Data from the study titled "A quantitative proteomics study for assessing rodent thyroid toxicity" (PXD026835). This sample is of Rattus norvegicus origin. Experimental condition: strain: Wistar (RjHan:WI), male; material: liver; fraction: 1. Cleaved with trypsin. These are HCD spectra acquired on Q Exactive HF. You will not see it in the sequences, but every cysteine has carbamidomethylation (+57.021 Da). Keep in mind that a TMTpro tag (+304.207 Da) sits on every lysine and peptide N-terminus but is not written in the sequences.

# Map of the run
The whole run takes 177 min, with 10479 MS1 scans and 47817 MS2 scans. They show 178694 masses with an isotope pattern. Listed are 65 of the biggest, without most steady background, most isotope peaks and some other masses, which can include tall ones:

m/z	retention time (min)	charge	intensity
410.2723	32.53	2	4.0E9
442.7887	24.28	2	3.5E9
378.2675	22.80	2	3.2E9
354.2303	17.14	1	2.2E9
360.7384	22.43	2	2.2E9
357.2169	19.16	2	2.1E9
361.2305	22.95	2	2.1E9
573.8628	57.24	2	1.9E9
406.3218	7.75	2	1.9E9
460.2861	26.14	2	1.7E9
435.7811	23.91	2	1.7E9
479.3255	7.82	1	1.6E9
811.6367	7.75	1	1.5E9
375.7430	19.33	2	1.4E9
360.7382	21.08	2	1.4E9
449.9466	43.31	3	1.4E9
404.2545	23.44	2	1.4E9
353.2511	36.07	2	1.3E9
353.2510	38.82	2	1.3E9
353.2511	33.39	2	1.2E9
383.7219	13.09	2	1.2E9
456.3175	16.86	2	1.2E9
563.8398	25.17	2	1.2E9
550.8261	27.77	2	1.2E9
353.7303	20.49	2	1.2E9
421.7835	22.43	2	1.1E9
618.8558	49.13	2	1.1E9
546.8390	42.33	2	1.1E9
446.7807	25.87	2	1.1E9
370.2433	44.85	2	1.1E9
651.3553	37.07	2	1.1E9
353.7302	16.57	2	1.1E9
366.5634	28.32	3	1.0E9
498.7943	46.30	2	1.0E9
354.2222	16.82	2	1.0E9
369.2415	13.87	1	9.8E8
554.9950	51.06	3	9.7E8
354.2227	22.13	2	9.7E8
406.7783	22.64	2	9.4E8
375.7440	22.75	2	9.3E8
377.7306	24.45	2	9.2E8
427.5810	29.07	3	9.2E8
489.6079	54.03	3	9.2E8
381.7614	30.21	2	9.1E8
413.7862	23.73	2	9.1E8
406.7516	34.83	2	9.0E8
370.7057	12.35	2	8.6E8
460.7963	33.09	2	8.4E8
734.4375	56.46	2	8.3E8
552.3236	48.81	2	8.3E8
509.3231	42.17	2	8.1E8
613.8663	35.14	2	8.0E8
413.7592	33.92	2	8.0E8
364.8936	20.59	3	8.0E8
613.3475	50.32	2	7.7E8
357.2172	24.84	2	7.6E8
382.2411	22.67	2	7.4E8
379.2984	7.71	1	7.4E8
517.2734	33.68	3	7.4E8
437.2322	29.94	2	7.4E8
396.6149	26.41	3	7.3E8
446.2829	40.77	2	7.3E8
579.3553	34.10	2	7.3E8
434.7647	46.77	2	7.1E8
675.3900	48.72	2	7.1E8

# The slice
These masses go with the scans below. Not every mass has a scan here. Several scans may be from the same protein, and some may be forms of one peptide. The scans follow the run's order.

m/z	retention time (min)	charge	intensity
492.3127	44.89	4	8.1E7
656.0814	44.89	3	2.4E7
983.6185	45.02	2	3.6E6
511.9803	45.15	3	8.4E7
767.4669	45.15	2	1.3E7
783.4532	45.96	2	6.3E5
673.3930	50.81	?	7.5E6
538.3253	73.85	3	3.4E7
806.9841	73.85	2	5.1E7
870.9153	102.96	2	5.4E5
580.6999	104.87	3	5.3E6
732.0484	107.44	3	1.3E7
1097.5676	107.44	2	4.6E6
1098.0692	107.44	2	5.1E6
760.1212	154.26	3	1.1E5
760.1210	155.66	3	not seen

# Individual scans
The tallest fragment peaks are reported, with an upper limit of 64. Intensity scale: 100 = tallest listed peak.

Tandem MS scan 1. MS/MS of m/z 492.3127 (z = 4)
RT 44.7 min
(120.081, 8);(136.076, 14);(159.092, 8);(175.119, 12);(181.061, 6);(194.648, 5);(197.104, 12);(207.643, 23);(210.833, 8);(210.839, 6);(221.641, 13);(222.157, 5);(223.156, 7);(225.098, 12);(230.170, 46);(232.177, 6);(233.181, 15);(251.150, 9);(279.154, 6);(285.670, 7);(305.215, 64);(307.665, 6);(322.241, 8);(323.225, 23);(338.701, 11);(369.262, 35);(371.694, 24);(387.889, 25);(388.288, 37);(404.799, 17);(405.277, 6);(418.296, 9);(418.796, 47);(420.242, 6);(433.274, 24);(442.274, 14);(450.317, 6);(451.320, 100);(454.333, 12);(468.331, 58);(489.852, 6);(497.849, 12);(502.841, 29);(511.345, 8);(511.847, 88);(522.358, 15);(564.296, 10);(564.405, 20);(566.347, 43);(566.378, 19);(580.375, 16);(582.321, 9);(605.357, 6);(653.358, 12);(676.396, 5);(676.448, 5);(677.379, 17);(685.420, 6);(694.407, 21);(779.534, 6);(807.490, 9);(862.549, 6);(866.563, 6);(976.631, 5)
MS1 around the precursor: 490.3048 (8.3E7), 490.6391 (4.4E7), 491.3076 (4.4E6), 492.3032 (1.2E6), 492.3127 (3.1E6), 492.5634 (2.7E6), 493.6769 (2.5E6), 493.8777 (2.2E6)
Possible identities:
1. KVVSHLQDK	firm, 99%
Protein: Retinol dehydrogenase 7 (Rdh7, P55006) (or a close relative)
Labelled peaks:
int SH-CO	197.104
int HL-CO	223.156
int SH	225.098
int HL	251.150
intact tag	305.215
y(3)-H2O++	338.701
b(1)++	369.262
b(2)++	418.796
y(1)	451.320
b(3)++	468.331
b(4)-H2O++	502.841
b(4)++	511.847
y(2)	566.347
b(5)++	580.375
y(3)-H2O	676.396
y(3)-NH3	677.379
y(3)	694.407
y(4)	807.490

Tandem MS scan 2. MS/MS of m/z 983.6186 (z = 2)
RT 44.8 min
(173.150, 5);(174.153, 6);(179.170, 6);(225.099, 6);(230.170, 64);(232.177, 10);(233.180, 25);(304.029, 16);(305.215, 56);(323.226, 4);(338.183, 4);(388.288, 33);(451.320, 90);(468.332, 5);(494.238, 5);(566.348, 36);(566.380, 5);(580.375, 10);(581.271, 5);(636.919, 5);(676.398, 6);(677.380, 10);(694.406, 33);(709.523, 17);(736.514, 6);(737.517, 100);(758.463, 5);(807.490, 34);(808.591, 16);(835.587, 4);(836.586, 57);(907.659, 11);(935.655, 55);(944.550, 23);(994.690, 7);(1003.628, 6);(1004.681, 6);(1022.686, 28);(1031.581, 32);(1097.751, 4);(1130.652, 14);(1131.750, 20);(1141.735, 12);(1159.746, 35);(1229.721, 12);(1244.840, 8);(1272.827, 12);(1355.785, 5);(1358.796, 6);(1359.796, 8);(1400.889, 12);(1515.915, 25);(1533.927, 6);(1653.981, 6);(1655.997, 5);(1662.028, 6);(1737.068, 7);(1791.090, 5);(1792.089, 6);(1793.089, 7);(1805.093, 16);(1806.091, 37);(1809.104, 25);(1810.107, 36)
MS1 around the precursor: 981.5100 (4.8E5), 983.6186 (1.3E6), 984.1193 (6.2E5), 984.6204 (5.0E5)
Same neutral mass as scan 1, at another charge and at about the same time. Recurring here: that scan's b(5)++, y(1), y(2), y(3) and y(4).
Possible identities:
1. KVVSHLQDK	firm, 99%
Protein: Retinol dehydrogenase 7 (Rdh7, P55006) (or a close relative)
Labelled peaks:
int SH	225.099
intact tag	305.215
int SHL	338.183
y(1)	451.320
int HLQD	494.238
y(2)	566.348
b(5)++	580.375
b(6)++	636.919
y(3)-H2O	676.398
y(3)-NH3	677.380
y(3)	694.406
a(1)	709.523
b(1)	737.517
b(8)++	758.463
y(4)	807.490
a(2)	808.591
b(2)	836.586
a(3)	907.659
b(3)	935.655
y(5)	944.550
a(4)	994.690
b(4)-H2O	1004.681
b(4)	1022.686
y(6)	1031.581
y(7)	1130.652
a(5)	1131.750
b(5)-H2O	1141.735
b(5)	1159.746
y(8)	1229.721
a(6)	1244.840
b(6)	1272.827
b(7)	1400.889
b(8)	1515.915

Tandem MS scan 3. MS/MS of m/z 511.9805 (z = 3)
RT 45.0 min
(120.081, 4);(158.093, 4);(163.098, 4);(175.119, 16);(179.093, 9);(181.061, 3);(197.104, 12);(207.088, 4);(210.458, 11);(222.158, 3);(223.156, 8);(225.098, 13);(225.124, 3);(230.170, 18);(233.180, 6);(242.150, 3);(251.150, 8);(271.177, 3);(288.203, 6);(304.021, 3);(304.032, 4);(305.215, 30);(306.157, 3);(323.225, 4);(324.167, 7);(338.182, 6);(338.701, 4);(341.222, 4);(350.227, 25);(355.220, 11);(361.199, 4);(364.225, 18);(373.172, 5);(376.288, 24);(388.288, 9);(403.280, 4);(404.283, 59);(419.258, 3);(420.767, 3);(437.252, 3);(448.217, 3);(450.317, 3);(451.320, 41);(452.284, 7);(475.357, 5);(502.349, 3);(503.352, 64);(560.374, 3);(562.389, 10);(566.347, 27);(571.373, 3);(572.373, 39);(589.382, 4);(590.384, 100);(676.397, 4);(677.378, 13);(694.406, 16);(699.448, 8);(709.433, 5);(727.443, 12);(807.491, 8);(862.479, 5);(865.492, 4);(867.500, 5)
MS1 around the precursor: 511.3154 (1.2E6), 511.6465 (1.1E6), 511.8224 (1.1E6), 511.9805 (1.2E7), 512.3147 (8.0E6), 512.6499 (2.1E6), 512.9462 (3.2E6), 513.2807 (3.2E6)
Against scan 1, this peptide measures about 432.30 Da lighter. Shared peaks include scan 1's y(1), y(2), y(3) and y(4). Shifted by that mass, divided by the ion's charge: that scan's b(5)++ to 364.225 (b(4)++ here).
Possible identities:
1. VVSHLQDK	firm, 99%
Protein: Retinol dehydrogenase 7 (Rdh7, P55006) (or a close relative)
Labelled peaks:
int SH-CO	197.104
int SH-H2O	207.088
int HL-CO	223.156
int SH	225.098
int LQ	242.150
int HL	251.150
intact tag	305.215
int VSH-H2O	306.157
int VSH	324.167
int SHL	338.182
y(3)-H2O++	338.701
b(4)-H2O++	355.220
b(4)++	364.225
a(1)	376.288
b(1)	404.283
b(5)++	420.767
int VSHL	437.252
y(1)	451.320
a(2)	475.357
b(2)	503.352
a(3)	562.389
y(2)	566.347
b(3)-H2O	572.373
b(3)	590.384
y(3)-H2O	676.397
y(3)-NH3	677.378
y(3)	694.406
a(4)	699.448
b(4)-H2O	709.433
b(4)	727.443
y(4)	807.491

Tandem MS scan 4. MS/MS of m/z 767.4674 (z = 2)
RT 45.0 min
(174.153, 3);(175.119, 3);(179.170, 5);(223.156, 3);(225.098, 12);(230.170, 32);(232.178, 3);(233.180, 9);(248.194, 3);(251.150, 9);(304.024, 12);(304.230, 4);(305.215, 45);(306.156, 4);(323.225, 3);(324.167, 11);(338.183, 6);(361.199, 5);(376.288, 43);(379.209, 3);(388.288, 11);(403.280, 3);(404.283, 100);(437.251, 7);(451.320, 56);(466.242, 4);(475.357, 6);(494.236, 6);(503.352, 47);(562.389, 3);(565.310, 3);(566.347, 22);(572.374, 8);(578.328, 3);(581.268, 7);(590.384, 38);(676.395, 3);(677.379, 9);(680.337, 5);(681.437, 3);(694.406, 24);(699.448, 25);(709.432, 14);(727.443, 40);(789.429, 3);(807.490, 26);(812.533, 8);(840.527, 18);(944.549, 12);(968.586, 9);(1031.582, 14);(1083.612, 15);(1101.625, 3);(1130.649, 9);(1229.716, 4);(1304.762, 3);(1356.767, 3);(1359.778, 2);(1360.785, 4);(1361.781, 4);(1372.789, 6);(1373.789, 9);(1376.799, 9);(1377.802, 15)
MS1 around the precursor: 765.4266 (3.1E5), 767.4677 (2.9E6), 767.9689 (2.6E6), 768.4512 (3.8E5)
The same neutral mass as scan 3, in a different charge state and at about the same time. Shared peaks include scan 3's b(1), b(2), b(3), b(4), y(1), y(2), y(3) and y(4).
Possible identities:
1. VVSHLQDK	firm, 99%
Protein: Retinol dehydrogenase 7 (Rdh7, P55006) (or a close relative)
Labelled peaks:
int HL-CO	223.156
int SH	225.098
int HL	251.150
intact tag	305.215
int VSH-H2O	306.156
int VSH	324.167
int SHL	338.183
a(1)	376.288
int HLQ	379.209
b(1)	404.283
int VSHL	437.251
y(1)	451.320
int SHLQ	466.242
a(2)	475.357
int HLQD	494.236
b(2)	503.352
a(3)	562.389
y(2)	566.347
b(3)-H2O	572.374
b(3)	590.384
y(3)-H2O	676.395
y(3)-NH3	677.379
y(3)	694.406
a(4)	699.448
b(4)-H2O	709.432
b(4)	727.443
y(4)	807.490
a(5)	812.533
b(5)	840.527
y(5)	944.549
b(6)	968.586
y(6)	1031.582
b(7)	1083.612
y(7)	1130.649

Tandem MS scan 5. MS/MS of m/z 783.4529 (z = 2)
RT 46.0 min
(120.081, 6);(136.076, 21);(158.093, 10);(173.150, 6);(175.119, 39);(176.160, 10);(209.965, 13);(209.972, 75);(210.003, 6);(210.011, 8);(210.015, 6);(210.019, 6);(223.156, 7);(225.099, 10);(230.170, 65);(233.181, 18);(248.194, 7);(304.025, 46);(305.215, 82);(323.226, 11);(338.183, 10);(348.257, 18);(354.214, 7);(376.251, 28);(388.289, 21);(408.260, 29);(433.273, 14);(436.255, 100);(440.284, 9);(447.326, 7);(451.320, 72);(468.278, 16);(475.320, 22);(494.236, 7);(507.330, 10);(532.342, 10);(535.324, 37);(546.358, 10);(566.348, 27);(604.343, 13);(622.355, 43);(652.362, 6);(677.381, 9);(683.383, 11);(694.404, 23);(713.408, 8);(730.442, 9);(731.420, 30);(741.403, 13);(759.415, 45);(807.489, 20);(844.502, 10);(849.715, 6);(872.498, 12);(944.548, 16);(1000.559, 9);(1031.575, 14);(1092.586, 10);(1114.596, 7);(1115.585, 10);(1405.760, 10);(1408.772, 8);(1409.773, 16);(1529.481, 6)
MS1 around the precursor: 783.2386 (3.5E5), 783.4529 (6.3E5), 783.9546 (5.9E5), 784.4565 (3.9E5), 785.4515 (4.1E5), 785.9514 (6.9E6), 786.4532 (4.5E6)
Possible identities:
1. MVSHLQDK	firm, 99%
Protein: a variant or close relative of Retinol dehydrogenase 7 (Rdh7, P55006)
Labelled peaks:
intact tag	305.215
int SHL	338.183
a(1)	408.260
b(1)	436.255
y(1)	451.320
int HLQD	494.236
a(2)	507.330
b(2)	535.324
y(2)	566.348
b(3)-H2O	604.343
b(3)	622.355
y(3)-NH3	677.381
y(3)	694.404
a(4)	731.420
b(4)-H2O	741.403
b(4)	759.415
y(4)	807.489
a(5)	844.502
b(5)	872.498
y(5)	944.548
b(6)	1000.559
y(6)	1031.575
b(7)	1115.585

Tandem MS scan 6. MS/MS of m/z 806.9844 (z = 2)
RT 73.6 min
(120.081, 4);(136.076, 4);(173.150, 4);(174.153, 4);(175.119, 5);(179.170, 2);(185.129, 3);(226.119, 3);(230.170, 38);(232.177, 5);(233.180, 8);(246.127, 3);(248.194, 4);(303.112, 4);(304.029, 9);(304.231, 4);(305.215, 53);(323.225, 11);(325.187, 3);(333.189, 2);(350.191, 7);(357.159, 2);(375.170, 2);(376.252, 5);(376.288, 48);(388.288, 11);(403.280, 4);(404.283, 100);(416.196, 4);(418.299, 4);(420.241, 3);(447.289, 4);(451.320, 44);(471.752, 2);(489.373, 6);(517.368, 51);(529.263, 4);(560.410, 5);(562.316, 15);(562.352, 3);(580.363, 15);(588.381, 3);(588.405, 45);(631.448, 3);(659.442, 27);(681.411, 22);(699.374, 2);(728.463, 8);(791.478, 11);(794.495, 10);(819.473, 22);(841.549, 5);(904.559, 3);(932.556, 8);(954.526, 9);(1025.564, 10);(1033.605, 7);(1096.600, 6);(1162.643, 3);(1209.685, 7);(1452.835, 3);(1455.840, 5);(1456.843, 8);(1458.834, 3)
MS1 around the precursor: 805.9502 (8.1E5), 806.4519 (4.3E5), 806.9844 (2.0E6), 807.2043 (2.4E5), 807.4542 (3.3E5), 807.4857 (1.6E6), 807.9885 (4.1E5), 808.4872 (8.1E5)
Possible identities:
1. VLAACLTEK	firm, 99%
Protein: Retinol dehydrogenase 7 (Rdh7, P55006) (or a close relative)
Labelled peaks:
int LA	185.129
int AAC	303.112
intact tag	305.215
int CLT-H2O	357.159
int CLT	375.170
a(1)	376.288
b(1)	404.283
int LAAC	416.196
y(1)	451.320
a(2)	489.373
b(2)	517.368
a(3)	560.410
y(2)-H2O	562.352
y(2)	580.363
b(3)	588.405
a(4)	631.448
b(4)	659.442
y(3)	681.411
a(5)	791.478
y(4)	794.495
b(5)	819.473
a(6)	904.559
b(6)	932.556
y(5)	954.526
y(6)	1025.564
b(7)	1033.605
y(7)	1096.600
b(8)	1162.643
y(8)	1209.685

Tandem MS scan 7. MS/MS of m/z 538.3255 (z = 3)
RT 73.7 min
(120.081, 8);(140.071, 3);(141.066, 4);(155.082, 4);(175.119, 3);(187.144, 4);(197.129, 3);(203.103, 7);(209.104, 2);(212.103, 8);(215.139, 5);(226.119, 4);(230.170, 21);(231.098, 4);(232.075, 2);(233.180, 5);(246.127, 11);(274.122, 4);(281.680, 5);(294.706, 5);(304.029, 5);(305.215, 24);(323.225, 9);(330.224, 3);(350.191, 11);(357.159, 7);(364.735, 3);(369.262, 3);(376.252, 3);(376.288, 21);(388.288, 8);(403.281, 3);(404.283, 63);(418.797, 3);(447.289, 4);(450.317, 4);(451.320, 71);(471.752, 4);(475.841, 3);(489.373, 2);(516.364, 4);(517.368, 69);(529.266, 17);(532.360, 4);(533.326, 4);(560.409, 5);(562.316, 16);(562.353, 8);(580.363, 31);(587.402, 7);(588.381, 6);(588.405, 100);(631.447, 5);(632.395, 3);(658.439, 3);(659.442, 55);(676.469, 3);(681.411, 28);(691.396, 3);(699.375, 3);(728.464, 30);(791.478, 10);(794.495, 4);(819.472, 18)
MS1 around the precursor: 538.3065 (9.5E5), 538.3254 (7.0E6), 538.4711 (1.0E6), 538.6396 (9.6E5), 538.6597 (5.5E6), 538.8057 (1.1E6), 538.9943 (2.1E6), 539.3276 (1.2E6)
Same neutral mass as scan 6, in a different charge state and at about the same time. Shared peaks include scan 6's b(2), b(3), b(4), b(5), y(1), y(2), y(3) and y(4).
Possible identities:
1. VLAACLTEK	firm, 99%
Protein: Retinol dehydrogenase 7 (Rdh7, P55006) (or a close relative)
Labelled peaks:
int LT-CO	187.144
int LT-H2O	197.129
int TE-CO	203.103
int LT	215.139
int TE	231.098
int AC	232.075
int CL-CO	246.127
int CL	274.122
y(2)-H2O++	281.680
intact tag	305.215
a(1)	376.288
b(1)	404.283
y(1)	451.320
a(2)	489.373
b(2)	517.368
a(3)	560.409
y(2)-H2O	562.353
y(2)	580.363
b(3)	588.405
a(4)	631.447
b(4)	659.442
y(3)	681.411
a(5)	791.478
y(4)	794.495
b(5)	819.472

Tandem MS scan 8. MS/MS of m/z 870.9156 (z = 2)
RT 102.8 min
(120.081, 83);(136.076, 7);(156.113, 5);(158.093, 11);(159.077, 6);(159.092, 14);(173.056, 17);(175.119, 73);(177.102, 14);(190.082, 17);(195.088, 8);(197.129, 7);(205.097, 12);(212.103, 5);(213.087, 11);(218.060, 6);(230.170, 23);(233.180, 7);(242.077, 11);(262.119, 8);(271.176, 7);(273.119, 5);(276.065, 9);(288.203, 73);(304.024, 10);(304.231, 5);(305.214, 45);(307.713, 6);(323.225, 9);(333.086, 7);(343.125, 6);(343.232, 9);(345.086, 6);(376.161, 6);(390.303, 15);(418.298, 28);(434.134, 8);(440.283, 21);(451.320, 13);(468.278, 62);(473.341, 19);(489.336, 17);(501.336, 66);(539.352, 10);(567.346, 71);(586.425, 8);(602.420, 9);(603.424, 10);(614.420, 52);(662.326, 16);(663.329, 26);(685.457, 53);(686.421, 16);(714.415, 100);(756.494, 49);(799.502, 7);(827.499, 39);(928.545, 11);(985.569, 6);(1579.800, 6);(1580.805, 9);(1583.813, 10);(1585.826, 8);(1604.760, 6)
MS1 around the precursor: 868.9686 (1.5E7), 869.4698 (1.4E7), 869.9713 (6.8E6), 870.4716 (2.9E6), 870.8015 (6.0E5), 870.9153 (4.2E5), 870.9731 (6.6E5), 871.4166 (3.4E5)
Possible identities:
1. YVFITGCDSGFGN	firm, 99%
Protein: Retinol dehydrogenase 7 (Rdh7, P55006) (or a close relative)
Labelled peaks:
imm(F)	120.081
imm(Y)	136.076
y(2)-NH3	173.056
y(2)	190.082
int GFG	262.119
intact tag	305.214
int GCD	333.086
y(4)-H2O	376.161
int TGCD	434.134
a(1)	440.283
b(1)	468.278
a(2)	539.352
b(2)	567.346
a(3)	686.421
b(3)	714.415
a(4)	799.502
b(4)	827.499
b(5)	928.545
b(6)	985.569

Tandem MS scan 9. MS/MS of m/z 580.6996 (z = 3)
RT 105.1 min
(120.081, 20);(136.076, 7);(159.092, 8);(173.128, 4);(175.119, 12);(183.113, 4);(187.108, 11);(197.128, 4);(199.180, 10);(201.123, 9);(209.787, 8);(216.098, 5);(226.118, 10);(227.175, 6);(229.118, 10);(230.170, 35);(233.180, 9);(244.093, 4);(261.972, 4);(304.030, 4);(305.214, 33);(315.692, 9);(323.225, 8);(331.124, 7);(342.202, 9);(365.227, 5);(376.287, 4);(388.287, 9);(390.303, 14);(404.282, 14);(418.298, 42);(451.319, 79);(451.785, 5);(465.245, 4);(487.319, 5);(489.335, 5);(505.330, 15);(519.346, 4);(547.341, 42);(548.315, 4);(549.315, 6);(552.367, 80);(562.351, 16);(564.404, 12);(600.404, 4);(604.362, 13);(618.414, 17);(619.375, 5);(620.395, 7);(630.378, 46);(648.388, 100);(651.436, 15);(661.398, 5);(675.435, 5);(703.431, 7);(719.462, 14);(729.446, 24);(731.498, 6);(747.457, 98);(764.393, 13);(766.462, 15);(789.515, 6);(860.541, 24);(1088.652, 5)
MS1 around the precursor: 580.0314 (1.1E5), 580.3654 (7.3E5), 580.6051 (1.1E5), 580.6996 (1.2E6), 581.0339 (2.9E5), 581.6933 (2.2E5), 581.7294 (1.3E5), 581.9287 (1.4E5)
Possible identities:
1. LETVILDVTK as its M+1 isotope	firm, 99%
Protein: Retinol dehydrogenase 7 (Rdh7, P55006) (or a close relative)
Labelled peaks:
int TV-CO	173.128
int TV-H2O	183.113
int IL-CO	199.180
int TV	201.123
int IL	227.175
int LD	229.118
intact tag	305.214
int ILD	342.202
a(1)	390.303
b(1)	418.298
y(1)	451.319
a(2)	519.346
b(2)	547.341
y(2)	552.367
a(3)	620.395
b(3)-H2O	630.378
b(3)	648.388
y(3)	651.436
y(9)++	661.398
a(4)	719.462
b(4)-H2O	729.446
b(4)	747.457
y(4)	766.462
b(5)	860.541
b(7)	1088.652

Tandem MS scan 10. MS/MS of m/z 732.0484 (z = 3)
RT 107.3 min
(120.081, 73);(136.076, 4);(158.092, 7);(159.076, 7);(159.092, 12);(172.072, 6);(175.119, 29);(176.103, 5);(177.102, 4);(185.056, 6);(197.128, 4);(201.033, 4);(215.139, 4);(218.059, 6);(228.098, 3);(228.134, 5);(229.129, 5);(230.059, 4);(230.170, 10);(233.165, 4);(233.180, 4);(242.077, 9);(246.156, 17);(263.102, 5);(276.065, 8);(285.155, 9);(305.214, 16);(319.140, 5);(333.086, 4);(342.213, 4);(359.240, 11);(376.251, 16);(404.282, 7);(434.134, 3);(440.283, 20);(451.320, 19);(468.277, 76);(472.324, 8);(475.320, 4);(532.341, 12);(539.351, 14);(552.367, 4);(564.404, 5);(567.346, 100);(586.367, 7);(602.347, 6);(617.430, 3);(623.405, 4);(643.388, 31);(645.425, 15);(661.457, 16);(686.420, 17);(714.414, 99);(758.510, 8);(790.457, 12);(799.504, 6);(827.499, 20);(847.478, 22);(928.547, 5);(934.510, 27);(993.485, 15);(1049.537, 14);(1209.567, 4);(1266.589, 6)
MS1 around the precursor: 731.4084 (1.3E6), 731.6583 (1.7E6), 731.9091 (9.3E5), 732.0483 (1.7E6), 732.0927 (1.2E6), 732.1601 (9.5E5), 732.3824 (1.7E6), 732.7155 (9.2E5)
Compared with scan 8, the neutral mass is about 453.31 Da heavier. The peaks in common include that scan's b(1), b(2), b(3), b(4) and b(5). Shifted by that mass: scan 8's y(2) to 643.388 (y(6) here).
Possible identities:
1. YVFITGCDSGFGNLLAR	firm, 99%
Protein: Retinol dehydrogenase 7 (Rdh7, P55006) (or a close relative)
Labelled peaks:
imm(F)	120.081
imm(Y)	136.076
y(1)-NH3	158.092
int TG	159.076
int GN	172.072
y(1)	175.119
int IT-H2O	197.128
int IT	215.139
int GC	218.059
int NL	228.134
y(2)-NH3	229.129
y(2)	246.156
int CD	276.065
int GNL	285.155
intact tag	305.214
int FGN	319.140
int GCD	333.086
y(3)-NH3	342.213
y(3)	359.240
int TGCD	434.134
a(1)	440.283
b(1)	468.277
y(4)	472.324
a(2)	539.351
b(2)	567.346
y(5)	586.367
y(6)	643.388
a(3)	686.420
b(3)	714.414
y(7)	790.457
a(4)	799.504
b(4)	827.499
y(8)	847.478
b(5)	928.547
y(9)	934.510
y(10)	1049.537
y(11)	1209.567
y(12)	1266.589
Further peaks fit a co-eluting peptide: VAGLLVLNYSHDYNHWLATK/4 at m/z 731.41, with y(1) 451.320, b(2) 475.320, b(3) 532.341, y(2) 552.367, y(3) 623.405, b(4) 645.425, b(5) 758.510

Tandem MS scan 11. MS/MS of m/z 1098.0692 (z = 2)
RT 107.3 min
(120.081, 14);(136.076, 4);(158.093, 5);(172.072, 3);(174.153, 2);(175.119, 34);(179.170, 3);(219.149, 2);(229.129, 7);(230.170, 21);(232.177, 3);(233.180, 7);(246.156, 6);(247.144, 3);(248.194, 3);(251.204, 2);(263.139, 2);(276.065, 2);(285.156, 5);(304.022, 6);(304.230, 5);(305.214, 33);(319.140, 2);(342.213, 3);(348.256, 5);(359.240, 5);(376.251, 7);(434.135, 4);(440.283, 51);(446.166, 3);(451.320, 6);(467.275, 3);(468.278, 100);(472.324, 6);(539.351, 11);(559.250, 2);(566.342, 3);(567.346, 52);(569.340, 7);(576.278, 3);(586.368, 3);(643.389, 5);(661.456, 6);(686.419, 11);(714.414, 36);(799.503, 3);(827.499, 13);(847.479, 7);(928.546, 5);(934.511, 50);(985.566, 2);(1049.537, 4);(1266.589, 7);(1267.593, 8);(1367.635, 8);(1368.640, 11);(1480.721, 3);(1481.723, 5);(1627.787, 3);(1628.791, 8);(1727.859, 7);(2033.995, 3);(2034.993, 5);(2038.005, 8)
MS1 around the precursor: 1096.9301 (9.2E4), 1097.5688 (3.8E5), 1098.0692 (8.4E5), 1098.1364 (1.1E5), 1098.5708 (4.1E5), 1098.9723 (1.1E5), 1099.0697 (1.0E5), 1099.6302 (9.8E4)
Possible identities:
1. YVFITGCDSGFGNLLAR as its M+1 isotope	firm, 99%
Protein: Retinol dehydrogenase 7 (Rdh7, P55006) (or a close relative)
Labelled peaks:
imm(F)	120.081
imm(Y)	136.076
y(1)-NH3	158.093
int GN	172.072
y(1)	175.119
int VF-CO	219.149
y(2)-NH3	229.129
y(2)	246.156
int VF	247.144
int CD	276.065
int GNL	285.156
intact tag	305.214
int FGN	319.140
y(3)-NH3	342.213
y(3)	359.240
int TGCD	434.135
a(1)	440.283
b(1)	468.278
y(4)	472.324
a(2)	539.351
b(2)	567.346
y(5)-NH3	569.340
y(5)	586.368
y(6)	643.389
a(3)	686.419
b(3)	714.414
a(4)	799.503
b(4)	827.499
y(8)	847.479
b(5)	928.546
y(9)	934.511
b(6)	985.566
y(10)	1049.537
y(12)	1266.589
y(12) isotope	1267.593
y(13)	1367.635
y(13) isotope	1368.640
y(14)	1480.721
y(14) isotope	1481.723
y(15)	1627.787
y(15) isotope	1628.791

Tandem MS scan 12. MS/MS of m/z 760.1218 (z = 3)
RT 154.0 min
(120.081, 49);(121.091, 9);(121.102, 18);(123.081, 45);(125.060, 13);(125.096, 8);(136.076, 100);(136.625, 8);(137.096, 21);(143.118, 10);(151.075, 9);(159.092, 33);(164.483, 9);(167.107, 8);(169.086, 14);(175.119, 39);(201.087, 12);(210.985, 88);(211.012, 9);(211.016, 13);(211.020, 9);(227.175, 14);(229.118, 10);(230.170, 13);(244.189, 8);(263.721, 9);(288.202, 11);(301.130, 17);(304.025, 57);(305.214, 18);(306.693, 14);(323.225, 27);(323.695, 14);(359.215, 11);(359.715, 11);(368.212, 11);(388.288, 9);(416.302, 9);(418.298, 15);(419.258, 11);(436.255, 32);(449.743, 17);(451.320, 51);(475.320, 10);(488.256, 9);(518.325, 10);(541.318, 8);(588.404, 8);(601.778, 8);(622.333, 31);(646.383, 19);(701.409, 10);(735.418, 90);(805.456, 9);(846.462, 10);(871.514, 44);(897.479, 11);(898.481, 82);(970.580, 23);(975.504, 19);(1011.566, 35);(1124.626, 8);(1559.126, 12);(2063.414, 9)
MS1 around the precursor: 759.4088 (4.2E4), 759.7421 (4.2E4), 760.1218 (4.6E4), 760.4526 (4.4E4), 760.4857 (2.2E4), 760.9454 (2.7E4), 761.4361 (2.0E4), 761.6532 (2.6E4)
Possible identities:
1. MWLYLLALVGLWNLLR	firm, 99%
Protein: Retinol dehydrogenase 7 (Rdh7, P55006) (or a close relative)
Labelled peaks:
imm(Y)	136.076
imm(W)	159.092
y(1)	175.119
y(2)	288.202
intact tag	305.214
b(1)	436.255
b(2)	622.333
y(5)	701.409
b(3)	735.418
y(7)	871.514
b(4)	898.481
y(8)	970.580
b(5)	1011.566

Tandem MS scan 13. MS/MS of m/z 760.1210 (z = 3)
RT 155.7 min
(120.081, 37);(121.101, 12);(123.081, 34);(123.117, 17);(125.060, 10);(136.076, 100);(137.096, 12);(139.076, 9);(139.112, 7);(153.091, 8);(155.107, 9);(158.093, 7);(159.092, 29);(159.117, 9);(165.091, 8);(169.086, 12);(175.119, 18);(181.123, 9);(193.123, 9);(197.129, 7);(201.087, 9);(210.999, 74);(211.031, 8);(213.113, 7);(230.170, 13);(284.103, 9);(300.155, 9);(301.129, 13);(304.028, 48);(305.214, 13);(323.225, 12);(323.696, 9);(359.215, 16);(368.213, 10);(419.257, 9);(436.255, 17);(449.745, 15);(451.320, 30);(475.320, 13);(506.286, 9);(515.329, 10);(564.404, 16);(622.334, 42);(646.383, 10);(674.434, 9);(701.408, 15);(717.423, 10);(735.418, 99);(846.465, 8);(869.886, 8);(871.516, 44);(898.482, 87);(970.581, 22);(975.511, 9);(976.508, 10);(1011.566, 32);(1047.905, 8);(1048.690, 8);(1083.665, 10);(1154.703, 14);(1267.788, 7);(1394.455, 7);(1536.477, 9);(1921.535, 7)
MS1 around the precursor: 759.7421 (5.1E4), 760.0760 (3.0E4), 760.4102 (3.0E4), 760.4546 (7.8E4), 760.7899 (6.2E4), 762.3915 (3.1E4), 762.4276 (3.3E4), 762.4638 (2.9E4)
Same precursor as scan 12, but 2 min later. Recurring here: scan 12's b(2), b(3), b(4), b(5), y(1), y(5), y(7) and y(8).
Possible identities:
1. MWLYLLALVGLWNLLR	firm, 99%
Protein: Retinol dehydrogenase 7 (Rdh7, P55006) (or a close relative)
Labelled peaks:
imm(Y)	136.076
y(1)-NH3	158.093
imm(W)	159.092
y(1)	175.119
int WN	301.129
intact tag	305.214
b(1)	436.255
y(4)	515.329
b(2)	622.334
y(5)	701.408
b(3)	735.418
y(7)	871.516
b(4)	898.482
y(8)	970.581
b(5)	1011.566
y(9)	1083.665
y(10)	1154.703
y(11)	1267.788

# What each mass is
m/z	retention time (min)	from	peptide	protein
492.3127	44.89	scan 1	KVVSHLQDK	Rdh7 (or a close relative)
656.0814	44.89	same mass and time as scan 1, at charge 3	KVVSHLQDK	Rdh7 (or a close relative)
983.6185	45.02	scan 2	KVVSHLQDK	Rdh7 (or a close relative)
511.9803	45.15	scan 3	VVSHLQDK	Rdh7 (or a close relative)
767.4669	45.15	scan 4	VVSHLQDK	Rdh7 (or a close relative)
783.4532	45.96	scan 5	MVSHLQDK	a variant or close relative of Rdh7
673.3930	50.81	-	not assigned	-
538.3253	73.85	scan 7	VLAACLTEK	Rdh7 (or a close relative)
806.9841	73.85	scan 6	VLAACLTEK	Rdh7 (or a close relative)
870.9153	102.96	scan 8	YVFITGCDSGFGN	Rdh7 (or a close relative)
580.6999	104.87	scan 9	LETVILDVTK as its M+1 isotope	Rdh7 (or a close relative)
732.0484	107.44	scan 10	YVFITGCDSGFGNLLAR	Rdh7 (or a close relative)
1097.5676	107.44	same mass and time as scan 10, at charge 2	YVFITGCDSGFGNLLAR	Rdh7 (or a close relative)
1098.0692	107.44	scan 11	YVFITGCDSGFGNLLAR as its M+1 isotope	Rdh7 (or a close relative)
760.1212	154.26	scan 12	MWLYLLALVGLWNLLR	Rdh7 (or a close relative)
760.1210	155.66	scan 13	MWLYLLALVGLWNLLR	Rdh7 (or a close relative)

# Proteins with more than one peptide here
- Scans 1, 2, 3, 4, 5, 6, 7, 8, 9, 10, 11, 12 and 13: 8 peptides of Retinol dehydrogenase 7 (Rdh7, P55006) or of its close relatives.